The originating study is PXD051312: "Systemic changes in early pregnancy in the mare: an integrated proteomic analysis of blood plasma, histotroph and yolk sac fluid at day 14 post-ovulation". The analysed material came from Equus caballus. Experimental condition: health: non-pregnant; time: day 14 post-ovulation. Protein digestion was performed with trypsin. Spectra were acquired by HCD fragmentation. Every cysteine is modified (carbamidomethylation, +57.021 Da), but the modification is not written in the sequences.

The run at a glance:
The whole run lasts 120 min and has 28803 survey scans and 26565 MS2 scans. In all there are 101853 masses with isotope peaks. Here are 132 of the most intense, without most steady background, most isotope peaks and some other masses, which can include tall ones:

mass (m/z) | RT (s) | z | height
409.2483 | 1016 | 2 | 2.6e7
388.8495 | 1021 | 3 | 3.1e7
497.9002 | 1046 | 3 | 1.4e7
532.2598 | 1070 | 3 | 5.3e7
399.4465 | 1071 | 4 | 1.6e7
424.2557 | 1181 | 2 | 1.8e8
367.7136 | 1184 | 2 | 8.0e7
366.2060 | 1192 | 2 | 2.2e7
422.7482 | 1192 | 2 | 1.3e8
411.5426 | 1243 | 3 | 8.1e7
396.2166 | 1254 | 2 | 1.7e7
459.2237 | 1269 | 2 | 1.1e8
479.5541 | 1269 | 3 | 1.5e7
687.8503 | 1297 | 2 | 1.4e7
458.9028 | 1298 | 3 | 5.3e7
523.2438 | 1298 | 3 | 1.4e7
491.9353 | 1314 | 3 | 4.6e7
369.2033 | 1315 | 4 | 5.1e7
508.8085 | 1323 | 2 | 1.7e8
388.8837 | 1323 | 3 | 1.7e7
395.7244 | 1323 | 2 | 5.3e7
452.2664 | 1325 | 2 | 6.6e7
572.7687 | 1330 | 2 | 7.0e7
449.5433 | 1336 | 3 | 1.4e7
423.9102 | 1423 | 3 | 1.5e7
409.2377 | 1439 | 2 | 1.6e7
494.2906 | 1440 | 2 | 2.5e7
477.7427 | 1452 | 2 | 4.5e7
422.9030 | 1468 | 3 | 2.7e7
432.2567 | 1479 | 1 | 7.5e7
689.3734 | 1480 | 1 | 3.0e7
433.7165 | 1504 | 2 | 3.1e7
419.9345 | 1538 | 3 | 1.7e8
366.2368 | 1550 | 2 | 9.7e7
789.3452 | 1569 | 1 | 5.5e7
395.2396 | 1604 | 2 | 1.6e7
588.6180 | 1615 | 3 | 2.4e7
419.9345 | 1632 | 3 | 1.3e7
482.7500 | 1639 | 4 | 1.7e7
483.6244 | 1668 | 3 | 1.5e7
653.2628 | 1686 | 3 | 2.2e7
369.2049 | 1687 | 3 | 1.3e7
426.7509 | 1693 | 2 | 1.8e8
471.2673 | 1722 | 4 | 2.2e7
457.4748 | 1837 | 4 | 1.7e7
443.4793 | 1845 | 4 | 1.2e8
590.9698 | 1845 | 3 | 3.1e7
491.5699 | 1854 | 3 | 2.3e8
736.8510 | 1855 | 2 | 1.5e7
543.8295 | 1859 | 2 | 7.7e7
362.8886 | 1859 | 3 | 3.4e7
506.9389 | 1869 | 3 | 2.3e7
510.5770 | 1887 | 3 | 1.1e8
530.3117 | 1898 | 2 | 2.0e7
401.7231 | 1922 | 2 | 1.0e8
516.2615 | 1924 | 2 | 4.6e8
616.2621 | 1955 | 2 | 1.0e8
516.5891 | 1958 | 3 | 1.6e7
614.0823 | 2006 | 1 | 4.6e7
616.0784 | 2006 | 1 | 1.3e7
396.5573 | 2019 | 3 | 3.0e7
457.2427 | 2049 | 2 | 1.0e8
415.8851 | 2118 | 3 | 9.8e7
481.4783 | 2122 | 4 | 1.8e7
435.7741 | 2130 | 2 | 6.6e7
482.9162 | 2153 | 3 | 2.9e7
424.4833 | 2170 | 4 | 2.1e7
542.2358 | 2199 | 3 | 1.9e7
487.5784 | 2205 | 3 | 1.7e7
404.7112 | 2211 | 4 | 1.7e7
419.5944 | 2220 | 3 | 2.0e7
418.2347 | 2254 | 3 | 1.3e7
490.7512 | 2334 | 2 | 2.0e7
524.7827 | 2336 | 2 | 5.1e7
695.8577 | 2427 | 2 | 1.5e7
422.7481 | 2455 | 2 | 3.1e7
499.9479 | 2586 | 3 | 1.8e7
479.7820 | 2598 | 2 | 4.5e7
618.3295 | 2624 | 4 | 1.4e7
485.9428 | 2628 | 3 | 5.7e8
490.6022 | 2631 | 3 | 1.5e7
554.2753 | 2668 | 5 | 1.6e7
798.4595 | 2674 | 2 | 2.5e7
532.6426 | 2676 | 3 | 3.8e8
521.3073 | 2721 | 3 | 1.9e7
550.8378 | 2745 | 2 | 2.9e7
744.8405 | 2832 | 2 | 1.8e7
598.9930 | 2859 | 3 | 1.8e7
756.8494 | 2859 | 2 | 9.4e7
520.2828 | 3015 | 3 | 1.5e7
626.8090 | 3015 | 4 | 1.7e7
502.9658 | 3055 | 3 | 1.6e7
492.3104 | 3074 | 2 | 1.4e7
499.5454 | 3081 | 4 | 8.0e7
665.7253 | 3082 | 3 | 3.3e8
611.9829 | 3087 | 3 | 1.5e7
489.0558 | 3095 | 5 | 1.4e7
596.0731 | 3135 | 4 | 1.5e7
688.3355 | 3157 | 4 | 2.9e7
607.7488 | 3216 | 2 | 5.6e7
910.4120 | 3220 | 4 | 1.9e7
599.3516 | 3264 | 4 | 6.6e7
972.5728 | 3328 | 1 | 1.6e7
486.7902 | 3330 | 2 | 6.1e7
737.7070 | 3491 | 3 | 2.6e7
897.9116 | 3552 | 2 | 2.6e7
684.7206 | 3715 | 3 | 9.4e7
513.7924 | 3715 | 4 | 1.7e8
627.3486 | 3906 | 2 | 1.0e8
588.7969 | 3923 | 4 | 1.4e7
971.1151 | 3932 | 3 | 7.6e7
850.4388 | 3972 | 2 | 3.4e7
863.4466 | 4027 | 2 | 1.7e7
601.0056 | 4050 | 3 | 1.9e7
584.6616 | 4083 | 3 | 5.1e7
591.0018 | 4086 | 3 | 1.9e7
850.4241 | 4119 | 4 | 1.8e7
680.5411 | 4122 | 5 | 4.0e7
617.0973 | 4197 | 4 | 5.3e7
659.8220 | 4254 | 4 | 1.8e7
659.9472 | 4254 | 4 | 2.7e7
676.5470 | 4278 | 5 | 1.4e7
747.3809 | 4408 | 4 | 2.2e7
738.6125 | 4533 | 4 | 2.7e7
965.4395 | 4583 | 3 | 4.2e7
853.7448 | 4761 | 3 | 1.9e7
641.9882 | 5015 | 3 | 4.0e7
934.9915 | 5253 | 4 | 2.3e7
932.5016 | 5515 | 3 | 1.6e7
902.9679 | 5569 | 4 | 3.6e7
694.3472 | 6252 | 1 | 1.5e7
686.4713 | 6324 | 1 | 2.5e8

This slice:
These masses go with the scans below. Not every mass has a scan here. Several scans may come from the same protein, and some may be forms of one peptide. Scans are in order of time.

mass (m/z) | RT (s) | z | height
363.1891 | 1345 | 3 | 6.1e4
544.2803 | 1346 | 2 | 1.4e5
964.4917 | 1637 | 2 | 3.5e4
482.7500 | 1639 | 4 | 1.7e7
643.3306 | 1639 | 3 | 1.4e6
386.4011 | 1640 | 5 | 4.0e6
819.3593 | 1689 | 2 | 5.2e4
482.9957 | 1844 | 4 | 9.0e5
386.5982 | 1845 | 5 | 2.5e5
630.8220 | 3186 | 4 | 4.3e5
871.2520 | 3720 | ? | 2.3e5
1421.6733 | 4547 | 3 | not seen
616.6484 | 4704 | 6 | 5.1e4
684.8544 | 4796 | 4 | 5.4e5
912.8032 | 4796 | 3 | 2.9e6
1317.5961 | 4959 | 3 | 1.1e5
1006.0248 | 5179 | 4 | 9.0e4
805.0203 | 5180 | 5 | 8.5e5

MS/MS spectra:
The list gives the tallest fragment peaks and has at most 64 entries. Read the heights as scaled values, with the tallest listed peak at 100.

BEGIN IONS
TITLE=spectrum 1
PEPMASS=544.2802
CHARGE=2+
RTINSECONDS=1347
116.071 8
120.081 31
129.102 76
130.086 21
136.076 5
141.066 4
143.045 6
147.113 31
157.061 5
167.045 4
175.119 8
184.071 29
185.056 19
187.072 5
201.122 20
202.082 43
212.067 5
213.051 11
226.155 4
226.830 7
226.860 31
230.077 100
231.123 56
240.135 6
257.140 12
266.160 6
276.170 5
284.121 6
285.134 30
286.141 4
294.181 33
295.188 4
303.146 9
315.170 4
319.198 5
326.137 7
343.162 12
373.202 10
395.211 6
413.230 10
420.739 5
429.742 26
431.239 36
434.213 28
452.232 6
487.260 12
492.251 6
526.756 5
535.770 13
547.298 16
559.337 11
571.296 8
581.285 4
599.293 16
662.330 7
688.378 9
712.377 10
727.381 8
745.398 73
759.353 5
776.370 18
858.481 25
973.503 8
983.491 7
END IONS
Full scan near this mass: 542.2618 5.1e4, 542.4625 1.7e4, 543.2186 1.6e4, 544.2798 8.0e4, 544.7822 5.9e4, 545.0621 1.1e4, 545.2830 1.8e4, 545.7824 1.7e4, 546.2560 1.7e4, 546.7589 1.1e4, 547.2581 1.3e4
Sequence: NDLGEKHFK
Confidence: high, 99%
Identified fragments: 147.113 -> y1 +K | 294.181 -> y2 +F | 431.239 -> y3 +H | 559.337 -> y4 +K | 688.378 -> y5 +E | 745.398 -> y6 +G | 373.202 -> y6++ | 858.481 -> y7 +L | 429.742 -> y7++ | 973.503 -> y8 +D | 487.260 -> y8++ | 230.077 -> b2 +ND | 343.162 -> b3 +L | 129.102 -> y1-H2O | 130.086 -> y1-NH3 | 276.170 -> y2-H2O | 413.230 -> y3-H2O | 727.381 -> y6-H2O | 420.739 -> y7-H2O++ | 212.067 -> b2-H2O | 213.051 -> b2-NH3 | 326.137 -> b3-NH3 | 776.370 -> b7-H2O | 202.082 -> a2 | 315.170 -> a3 | 535.770 -> parent-NH3++ | 187.072 -> int GE | 257.140 -> int HF-CO | 266.160 -> int KH | 285.134 -> int HF | 286.141 -> int DLG | 120.081 -> imm(F)

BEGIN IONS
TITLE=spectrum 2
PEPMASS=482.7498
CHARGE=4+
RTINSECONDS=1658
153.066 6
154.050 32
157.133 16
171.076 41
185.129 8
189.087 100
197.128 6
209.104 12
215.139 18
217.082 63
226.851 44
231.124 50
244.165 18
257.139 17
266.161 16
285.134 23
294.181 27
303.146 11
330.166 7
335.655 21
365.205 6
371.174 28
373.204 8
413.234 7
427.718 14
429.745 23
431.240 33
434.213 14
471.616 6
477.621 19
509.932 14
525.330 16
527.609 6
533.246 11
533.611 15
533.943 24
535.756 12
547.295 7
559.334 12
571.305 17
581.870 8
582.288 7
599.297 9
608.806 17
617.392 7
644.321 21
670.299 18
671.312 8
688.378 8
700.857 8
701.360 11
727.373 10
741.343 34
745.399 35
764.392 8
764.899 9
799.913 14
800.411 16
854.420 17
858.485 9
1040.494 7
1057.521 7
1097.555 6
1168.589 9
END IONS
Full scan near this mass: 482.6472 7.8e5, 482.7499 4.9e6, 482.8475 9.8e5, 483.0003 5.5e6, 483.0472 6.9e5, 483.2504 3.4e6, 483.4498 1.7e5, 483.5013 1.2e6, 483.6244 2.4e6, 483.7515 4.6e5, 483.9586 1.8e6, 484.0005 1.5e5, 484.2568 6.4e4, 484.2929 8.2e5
Relative to scan 1, the neutral mass is about 840.42 Da heavier. Shared peaks include that scan's y2, y3, y4, y5, y6, y6++, y7 and y7++.
Sequence: SEIAHRFNDLGEKHFK
Confidence: high, 99%
Identified fragments: 294.181 -> y2 +FK | 431.240 -> y3 +H | 559.334 -> y4 +K | 688.378 -> y5 +E | 745.399 -> y6 +G | 373.204 -> y6++ | 858.485 -> y7 +L | 429.745 -> y7++ | 764.392 -> y12++ | 509.932 -> y12+++ | 799.913 -> y13++ +A | 533.611 -> y13+++ | 571.305 -> y14+++ +I | 217.082 -> b2 +SE | 330.166 -> b3 +I | 535.756 -> b9++ | 608.806 -> y10-H2O++ | 189.087 -> a2 | 365.205 -> int AHR | 533.246 -> int RFND | 533.943 -> y13+++ isotope | 764.899 -> y12++ isotope | 800.411 -> y13++ isotope

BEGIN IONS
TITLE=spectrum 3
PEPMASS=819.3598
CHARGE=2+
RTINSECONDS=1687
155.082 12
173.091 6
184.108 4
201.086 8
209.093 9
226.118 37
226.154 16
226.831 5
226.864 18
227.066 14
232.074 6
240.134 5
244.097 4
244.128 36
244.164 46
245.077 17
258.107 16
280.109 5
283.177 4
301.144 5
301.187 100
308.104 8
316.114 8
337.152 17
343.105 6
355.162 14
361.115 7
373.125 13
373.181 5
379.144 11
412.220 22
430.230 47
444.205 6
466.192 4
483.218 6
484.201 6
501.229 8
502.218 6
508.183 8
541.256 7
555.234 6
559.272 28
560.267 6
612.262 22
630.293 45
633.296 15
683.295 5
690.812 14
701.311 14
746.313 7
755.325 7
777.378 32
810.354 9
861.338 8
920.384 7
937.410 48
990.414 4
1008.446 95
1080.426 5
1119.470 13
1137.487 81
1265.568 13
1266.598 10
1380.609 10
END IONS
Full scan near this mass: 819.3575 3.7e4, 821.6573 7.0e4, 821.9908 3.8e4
Sequence: GAEDKEACFAEEGPK
Confidence: high, 99%
Identified fragments: 244.164 -> y2 +PK | 301.187 -> y3 +G | 430.230 -> y4 +E | 559.272 -> y5 +E | 777.378 -> y7 +FA | 937.410 -> y8 +C | 1008.446 -> y9 +A | 1137.487 -> y10 +E | 1265.568 -> y11 +K | 633.296 -> y11++ | 1380.609 -> y12 +D | 690.812 -> y12++ | 755.325 -> y13++ +E | 258.107 -> b3 +GAE | 501.229 -> b5 +DK | 701.311 -> b7 +EA | 861.338 -> b8 +C | 746.313 -> b14++ | 226.154 -> y2-H2O | 283.177 -> y3-H2O | 412.220 -> y4-H2O | 541.256 -> y5-H2O | 920.384 -> y8-NH3 | 1119.470 -> y10-H2O | 483.218 -> b5-H2O | 484.201 -> b5-NH3 | 612.262 -> b6-H2O | 683.295 -> b7-H2O | 810.354 -> parent-H2O++ | 155.082 -> int GP | 173.091 -> int AE-CO | 201.086 -> int AE | 227.066 -> int ED-H2O | 232.074 -> int AC | 244.128 -> int DK | 245.077 -> int ED | 280.109 -> int CF-CO | 308.104 -> int CF | 316.114 -> int AED | 343.105 -> int EAC-H2O | 361.115 -> int EAC | 379.144 -> int ACF | 444.205 -> int AEDK | 508.183 -> int EACF

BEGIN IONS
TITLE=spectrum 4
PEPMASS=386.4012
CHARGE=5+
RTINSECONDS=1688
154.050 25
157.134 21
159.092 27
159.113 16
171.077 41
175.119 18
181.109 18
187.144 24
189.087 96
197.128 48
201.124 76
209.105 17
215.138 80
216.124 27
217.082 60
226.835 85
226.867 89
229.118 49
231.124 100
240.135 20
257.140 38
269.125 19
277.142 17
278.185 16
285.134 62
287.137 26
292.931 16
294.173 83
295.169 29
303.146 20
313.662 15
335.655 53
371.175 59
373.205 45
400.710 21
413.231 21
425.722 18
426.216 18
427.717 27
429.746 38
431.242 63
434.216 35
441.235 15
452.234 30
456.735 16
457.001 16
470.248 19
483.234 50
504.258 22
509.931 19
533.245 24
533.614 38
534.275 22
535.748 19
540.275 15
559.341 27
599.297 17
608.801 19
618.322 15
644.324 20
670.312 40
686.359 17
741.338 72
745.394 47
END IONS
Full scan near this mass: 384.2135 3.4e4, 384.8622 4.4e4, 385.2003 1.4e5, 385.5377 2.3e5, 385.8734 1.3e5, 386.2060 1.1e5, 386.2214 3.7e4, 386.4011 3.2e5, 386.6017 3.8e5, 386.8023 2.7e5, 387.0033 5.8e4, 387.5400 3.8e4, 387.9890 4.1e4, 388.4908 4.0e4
Same neutral mass as scan 2, at another charge. Recurring here: scan 2's b9++, y3, y4, y6, y6++, y7++, y12+++ and y13+++.
Sequence: SEIAHRFNDLGEKHFK
Confidence: fairly high, 90%
Identified fragments: 431.242 -> y3 +HFK | 216.124 -> y3++ | 559.341 -> y4 +K | 745.394 -> y6 +GE | 373.205 -> y6++ | 429.746 -> y7++ +L | 509.931 -> y12+++ | 533.614 -> y13+++ +A | 217.082 -> b2 +SE | 535.748 -> b9++ | 413.231 -> y3-H2O | 608.801 -> y10-H2O++ | 189.087 -> a2 | 441.235 -> int HRF | 533.245 -> int RFND

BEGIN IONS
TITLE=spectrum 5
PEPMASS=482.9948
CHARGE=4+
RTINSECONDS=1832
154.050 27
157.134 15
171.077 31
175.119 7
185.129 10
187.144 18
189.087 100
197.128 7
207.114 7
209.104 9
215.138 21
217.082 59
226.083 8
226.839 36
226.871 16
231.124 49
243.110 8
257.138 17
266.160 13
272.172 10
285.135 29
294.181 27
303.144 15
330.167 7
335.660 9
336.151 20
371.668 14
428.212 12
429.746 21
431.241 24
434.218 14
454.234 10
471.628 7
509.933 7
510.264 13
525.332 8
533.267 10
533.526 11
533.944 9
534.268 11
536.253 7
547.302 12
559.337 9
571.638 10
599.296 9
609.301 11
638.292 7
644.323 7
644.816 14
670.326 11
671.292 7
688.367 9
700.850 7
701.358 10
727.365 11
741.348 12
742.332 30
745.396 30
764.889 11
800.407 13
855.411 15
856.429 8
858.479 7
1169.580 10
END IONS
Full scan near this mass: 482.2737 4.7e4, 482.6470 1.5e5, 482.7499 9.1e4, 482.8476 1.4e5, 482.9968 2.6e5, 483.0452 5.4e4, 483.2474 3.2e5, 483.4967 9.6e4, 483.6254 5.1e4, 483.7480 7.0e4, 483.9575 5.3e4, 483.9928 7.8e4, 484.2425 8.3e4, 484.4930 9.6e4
Compared with scan 2, the neutral mass is about 0.98 Da heavier. Recurring here: scan 2's b2, b3, y2, y3, y4, y6, y7 and y7++. Moved by the same mass, divided by the ion's charge: that scan's b9++ to 536.253, y12++ to 764.889, y12+++ to 510.264, y13++ to 800.407, y13+++ to 533.944.
Sequence: SEIAHRFN(+0.98)DLGEKHFK
Confidence: fairly high, 90%
Identified fragments: 294.181 -> y2 +FK | 431.241 -> y3 +H | 559.337 -> y4 +K | 745.396 -> y6 +GE | 858.479 -> y7 +L | 429.746 -> y7++ | 764.889 -> y12++ | 510.264 -> y12+++ | 800.407 -> y13++ +A | 533.944 -> y13+++ | 571.638 -> y14+++ +I | 217.082 -> b2 +SE | 330.167 -> b3 +I | 536.253 -> b9++ | 609.301 -> y10-H2O++ | 741.348 -> b13-NH3++ | 189.087 -> a2

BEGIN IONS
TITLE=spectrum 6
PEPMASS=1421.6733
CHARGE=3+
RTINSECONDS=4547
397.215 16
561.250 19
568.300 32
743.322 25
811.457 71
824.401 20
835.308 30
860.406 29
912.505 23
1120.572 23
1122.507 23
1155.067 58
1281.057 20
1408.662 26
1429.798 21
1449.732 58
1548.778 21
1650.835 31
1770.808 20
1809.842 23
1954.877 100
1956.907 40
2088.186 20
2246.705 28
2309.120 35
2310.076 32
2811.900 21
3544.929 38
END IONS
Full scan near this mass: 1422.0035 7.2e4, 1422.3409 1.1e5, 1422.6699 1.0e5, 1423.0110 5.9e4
Sequence: IAKTYEATLEKCCAEADPPACYATVFDQFTPLVEEPK
Confidence: low, 60%
Identified fragments: 811.457 -> y7 | 912.505 -> y8 +T | 1449.732 -> y12 | 1548.778 -> y13 +V | 2309.120 -> y20 | 1155.067 -> y20++ | 1120.572 -> b10 | 1954.877 -> b17 | 1770.808 -> y31-NH3++ | 568.300 -> int PLVEE

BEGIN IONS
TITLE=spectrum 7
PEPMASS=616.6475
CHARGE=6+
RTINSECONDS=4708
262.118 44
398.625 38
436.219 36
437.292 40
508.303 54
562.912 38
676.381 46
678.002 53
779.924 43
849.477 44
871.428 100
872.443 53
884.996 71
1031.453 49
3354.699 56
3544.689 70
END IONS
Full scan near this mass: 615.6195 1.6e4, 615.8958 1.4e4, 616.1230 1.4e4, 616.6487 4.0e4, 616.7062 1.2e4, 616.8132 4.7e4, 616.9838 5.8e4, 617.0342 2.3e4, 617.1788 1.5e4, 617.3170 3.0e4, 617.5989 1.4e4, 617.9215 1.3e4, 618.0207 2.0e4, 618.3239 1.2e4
Sequence: FNDLGEKHFKGLVLVAFSQYLQQCPFEDHVK at M+1
Confidence: low, 55%
Identified fragments: 871.428 -> y7 | 436.219 -> y7++ | 1031.453 -> y8 +C | 262.118 -> b2 +FN | 849.477 -> b15++ | 884.996 -> b16++ +A

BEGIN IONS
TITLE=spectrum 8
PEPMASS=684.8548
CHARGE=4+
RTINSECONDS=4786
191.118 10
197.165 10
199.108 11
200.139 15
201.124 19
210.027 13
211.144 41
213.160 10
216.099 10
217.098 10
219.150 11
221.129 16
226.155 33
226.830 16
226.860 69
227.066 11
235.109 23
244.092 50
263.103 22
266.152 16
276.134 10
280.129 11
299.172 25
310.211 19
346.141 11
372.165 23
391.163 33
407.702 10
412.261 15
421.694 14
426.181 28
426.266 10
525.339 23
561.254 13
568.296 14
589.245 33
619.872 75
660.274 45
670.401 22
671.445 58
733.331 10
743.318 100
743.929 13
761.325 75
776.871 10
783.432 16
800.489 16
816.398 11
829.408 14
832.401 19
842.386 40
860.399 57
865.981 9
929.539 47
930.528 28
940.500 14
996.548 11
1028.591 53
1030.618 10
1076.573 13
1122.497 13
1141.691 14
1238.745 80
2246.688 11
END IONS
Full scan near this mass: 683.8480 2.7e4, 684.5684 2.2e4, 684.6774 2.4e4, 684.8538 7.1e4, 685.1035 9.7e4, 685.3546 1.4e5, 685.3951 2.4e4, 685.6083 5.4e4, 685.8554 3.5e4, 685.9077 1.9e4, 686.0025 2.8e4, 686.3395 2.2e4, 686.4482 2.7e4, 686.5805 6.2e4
Sequence: PPACYATVFDQFTPLVEEPKSLVK
Confidence: high, 99%
Identified fragments: 671.445 -> y6 | 800.489 -> y7 +E | 929.539 -> y8 +E | 1028.591 -> y9 +V | 1141.691 -> y10 +L | 1238.745 -> y11 +P | 619.872 -> y11++ | 670.401 -> y12++ +T | 743.929 -> y13++ +F | 266.152 -> b3 +PPA | 426.181 -> b4 +C | 589.245 -> b5 +Y | 660.274 -> b6 +A | 761.325 -> b7 +T | 860.399 -> b8 +V | 1122.497 -> b10 +FD | 743.318 -> b7-H2O | 842.386 -> b8-H2O | 561.254 -> a5 | 733.331 -> a7 | 832.401 -> a8 | 199.108 -> int TP | 201.124 -> int TV | 211.144 -> int PL | 213.160 -> int LV | 216.099 -> int DQ-CO | 226.155 -> int PK | 235.109 -> int YA | 244.092 -> int DQ | 263.103 -> int FD | 276.134 -> int QF | 310.211 -> int PLV | 391.163 -> int FDQ | 525.339 -> int PKSLV | 568.296 -> int PLVEE

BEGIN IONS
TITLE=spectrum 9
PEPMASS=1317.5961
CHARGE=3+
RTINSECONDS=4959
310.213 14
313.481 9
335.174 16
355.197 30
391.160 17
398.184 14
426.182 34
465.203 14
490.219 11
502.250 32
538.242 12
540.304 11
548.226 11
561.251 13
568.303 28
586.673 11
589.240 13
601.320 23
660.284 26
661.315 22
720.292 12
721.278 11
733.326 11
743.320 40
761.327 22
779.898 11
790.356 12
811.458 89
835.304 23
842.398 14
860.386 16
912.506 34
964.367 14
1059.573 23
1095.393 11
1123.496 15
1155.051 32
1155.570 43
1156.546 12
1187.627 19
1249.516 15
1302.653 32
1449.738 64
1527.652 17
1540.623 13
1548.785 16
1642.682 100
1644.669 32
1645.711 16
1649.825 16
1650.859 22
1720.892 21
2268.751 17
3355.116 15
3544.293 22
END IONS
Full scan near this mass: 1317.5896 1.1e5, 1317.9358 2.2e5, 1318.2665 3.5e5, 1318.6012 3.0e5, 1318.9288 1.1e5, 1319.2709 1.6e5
Sequence: TYEATLEKCCAEADPPACYATVFDQFTPLVEEPK
Confidence: fairly high, 90%
Identified fragments: 502.250 -> y4 | 601.320 -> y5 +V | 811.458 -> y7 +PL | 912.506 -> y8 +T | 1059.573 -> y9 +F | 1187.627 -> y10 +Q | 1302.653 -> y11 +D | 1449.738 -> y12 +F | 1548.785 -> y13 +V | 1649.825 -> y14 +T | 1720.892 -> y15 +A | 1155.051 -> y20++ | 465.203 -> b4 | 1527.652 -> b13 | 1642.682 -> b14 +D | 355.197 -> y3-H2O | 548.226 -> b5-H2O | 661.315 -> b6-H2O | 790.356 -> b7-H2O | 720.292 -> b12-NH3++ | 310.213 -> int PLV | 391.160 -> int FDQ | 426.182 -> int PPAC | 568.303 -> int PLVEE | 660.284 -> int PPACYA

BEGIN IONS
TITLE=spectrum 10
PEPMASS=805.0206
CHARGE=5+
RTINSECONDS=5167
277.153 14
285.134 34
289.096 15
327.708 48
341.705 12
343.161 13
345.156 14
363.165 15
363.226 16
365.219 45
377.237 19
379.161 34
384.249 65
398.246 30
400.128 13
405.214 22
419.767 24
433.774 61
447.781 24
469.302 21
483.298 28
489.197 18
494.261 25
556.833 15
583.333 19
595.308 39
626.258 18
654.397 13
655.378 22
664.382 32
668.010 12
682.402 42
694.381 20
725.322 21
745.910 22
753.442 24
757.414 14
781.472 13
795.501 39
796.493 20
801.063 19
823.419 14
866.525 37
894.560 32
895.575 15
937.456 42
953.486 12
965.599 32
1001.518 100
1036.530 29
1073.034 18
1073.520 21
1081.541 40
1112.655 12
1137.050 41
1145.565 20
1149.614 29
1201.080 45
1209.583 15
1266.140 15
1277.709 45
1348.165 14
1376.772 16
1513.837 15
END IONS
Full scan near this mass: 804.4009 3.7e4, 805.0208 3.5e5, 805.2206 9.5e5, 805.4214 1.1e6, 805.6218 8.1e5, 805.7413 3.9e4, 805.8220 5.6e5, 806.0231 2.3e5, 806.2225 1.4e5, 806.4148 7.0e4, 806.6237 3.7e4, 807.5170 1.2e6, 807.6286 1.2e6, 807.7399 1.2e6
Sequence: HFKGLVLVAFSQYLQQCPFEDHVKLVNEVTEFAK
Confidence: high, 99%
Identified fragments: 365.219 -> y3 +FAK | 494.261 -> y4 +E | 595.308 -> y5 +T | 694.381 -> y6 +V | 823.419 -> y7 +E | 937.456 -> y8 +N | 1036.530 -> y9 +V | 1149.614 -> y10 +L | 1277.709 -> y11 +K | 1376.772 -> y12 +V | 1513.837 -> y13 +H | 757.414 -> y13++ | 1001.518 -> y17++ | 668.010 -> y17+++ | 1081.541 -> y18++ +C | 1145.565 -> y19++ +Q | 1209.583 -> y20++ +Q | 1266.140 -> y21++ +L | 285.134 -> b2 +HF | 583.333 -> b5 +KGL | 682.402 -> b6 +V | 341.705 -> b6++ | 795.501 -> b7 +L | 398.246 -> b7++ | 894.560 -> b8 +V | 447.781 -> b8++ | 965.599 -> b9 +A | 483.298 -> b9++ | 1112.655 -> b10 +F | 556.833 -> b10++ | 664.382 -> b12++ +SQ | 745.910 -> b13++ +Y | 1073.034 -> y18-NH3++ | 1137.050 -> y19-NH3++ | 1201.080 -> y20-NH3++ | 655.378 -> b12-H2O++ | 277.153 -> int YL | 289.096 -> int QC | 343.161 -> int VNE | 345.156 -> int FSQ-H2O | 363.165 -> int FSQ | 379.161 -> int SQY | 405.214 -> int QYL | 489.197 -> int PFED | 626.258 -> int PFEDH | 725.322 -> int PFEDHV

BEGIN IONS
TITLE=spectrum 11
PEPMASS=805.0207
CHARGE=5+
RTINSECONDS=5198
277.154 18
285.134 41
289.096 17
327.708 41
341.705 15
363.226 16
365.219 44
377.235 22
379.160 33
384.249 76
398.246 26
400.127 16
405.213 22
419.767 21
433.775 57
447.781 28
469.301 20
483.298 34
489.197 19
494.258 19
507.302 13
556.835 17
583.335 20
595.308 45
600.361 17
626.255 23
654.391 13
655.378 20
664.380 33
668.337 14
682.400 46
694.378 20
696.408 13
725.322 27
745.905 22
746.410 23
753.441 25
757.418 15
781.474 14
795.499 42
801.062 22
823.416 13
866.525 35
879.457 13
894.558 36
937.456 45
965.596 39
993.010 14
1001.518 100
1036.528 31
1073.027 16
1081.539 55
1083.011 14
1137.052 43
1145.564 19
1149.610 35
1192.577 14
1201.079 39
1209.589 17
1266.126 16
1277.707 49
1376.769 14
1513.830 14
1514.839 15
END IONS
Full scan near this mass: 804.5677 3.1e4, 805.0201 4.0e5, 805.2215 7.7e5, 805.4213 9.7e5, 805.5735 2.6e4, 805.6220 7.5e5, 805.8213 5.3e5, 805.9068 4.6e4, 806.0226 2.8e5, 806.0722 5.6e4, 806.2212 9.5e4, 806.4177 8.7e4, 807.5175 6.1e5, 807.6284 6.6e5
Same precursor as scan 10. Recurring here: scan 10's y12, y13, y13++, y17++, y18++, y19++, y20++ and y21++.
Sequence: HFKGLVLVAFSQYLQQCPFEDHVKLVNEVTEFAK
Confidence: high, 99%
Identified fragments: 365.219 -> y3 +FAK | 494.258 -> y4 +E | 595.308 -> y5 +T | 694.378 -> y6 +V | 823.416 -> y7 +E | 937.456 -> y8 +N | 1036.528 -> y9 +V | 1149.610 -> y10 +L | 1277.707 -> y11 +K | 1376.769 -> y12 +V | 1513.830 -> y13 +H | 757.418 -> y13++ | 879.457 -> y15++ +ED | 1001.518 -> y17++ +PF | 1081.539 -> y18++ +C | 1145.564 -> y19++ +Q | 1209.589 -> y20++ +Q | 1266.126 -> y21++ +L | 285.134 -> b2 +HF | 583.335 -> b5 +KGL | 682.400 -> b6 +V | 341.705 -> b6++ | 795.499 -> b7 +L | 398.246 -> b7++ | 894.558 -> b8 +V | 447.781 -> b8++ | 965.596 -> b9 +A | 483.298 -> b9++ | 556.835 -> b10++ +F | 664.380 -> b12++ +SQ | 745.905 -> b13++ +Y | 993.010 -> y17-NH3++ | 1073.027 -> y18-NH3++ | 1137.052 -> y19-NH3++ | 1201.079 -> y20-NH3++ | 655.378 -> b12-H2O++ | 277.154 -> int YL | 289.096 -> int QC | 379.160 -> int SQY | 405.213 -> int QYL | 489.197 -> int PFED | 626.255 -> int PFEDH | 725.322 -> int PFEDHV | 746.410 -> b13++ isotope | 1514.839 -> y13 isotope

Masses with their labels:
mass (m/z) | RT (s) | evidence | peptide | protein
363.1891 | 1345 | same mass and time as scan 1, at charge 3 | NDLGEKHFK | ALB
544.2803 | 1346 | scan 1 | NDLGEKHFK | ALB
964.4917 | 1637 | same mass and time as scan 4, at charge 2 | SEIAHRFNDLGEKHFK | ALB
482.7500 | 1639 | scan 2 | SEIAHRFNDLGEKHFK | ALB
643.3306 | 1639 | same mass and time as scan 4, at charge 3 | SEIAHRFNDLGEKHFK | ALB
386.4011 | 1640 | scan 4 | SEIAHRFNDLGEKHFK | ALB
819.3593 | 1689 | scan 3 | GAEDKEACFAEEGPK | a variant or close relative of ALB
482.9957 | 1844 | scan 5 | SEIAHRFN(+0.98)DLGEKHFK | ALB
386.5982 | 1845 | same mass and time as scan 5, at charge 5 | SEIAHRFN(+0.98)DLGEKHFK | ALB
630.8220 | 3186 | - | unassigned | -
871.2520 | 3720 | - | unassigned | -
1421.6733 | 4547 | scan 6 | IAKTYEATLEKCCAEADPPACYATVFDQFTPLVEEPK (uncertain) | a variant or close relative of ALB, if the peptide is right
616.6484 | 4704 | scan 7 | FNDLGEKHFKGLVLVAFSQYLQQCPFEDHVK at M+1 (uncertain) | ALB, if the peptide is right
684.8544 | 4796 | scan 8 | PPACYATVFDQFTPLVEEPKSLVK | a variant or close relative of ALB
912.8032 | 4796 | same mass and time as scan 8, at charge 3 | PPACYATVFDQFTPLVEEPKSLVK | a variant or close relative of ALB
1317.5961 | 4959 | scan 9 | TYEATLEKCCAEADPPACYATVFDQFTPLVEEPK | a variant or close relative of ALB
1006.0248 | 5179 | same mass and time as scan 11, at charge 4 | HFKGLVLVAFSQYLQQCPFEDHVKLVNEVTEFAK | ALB
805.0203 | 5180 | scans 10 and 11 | HFKGLVLVAFSQYLQQCPFEDHVKLVNEVTEFAK | ALB

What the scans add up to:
- Scans 1, 2, 3, 4, 5, 8, 9, 10 and 11: 6 peptides of Albumin (ALB, P35747) or of its close relatives. Scans 6 and 7 may belong here too.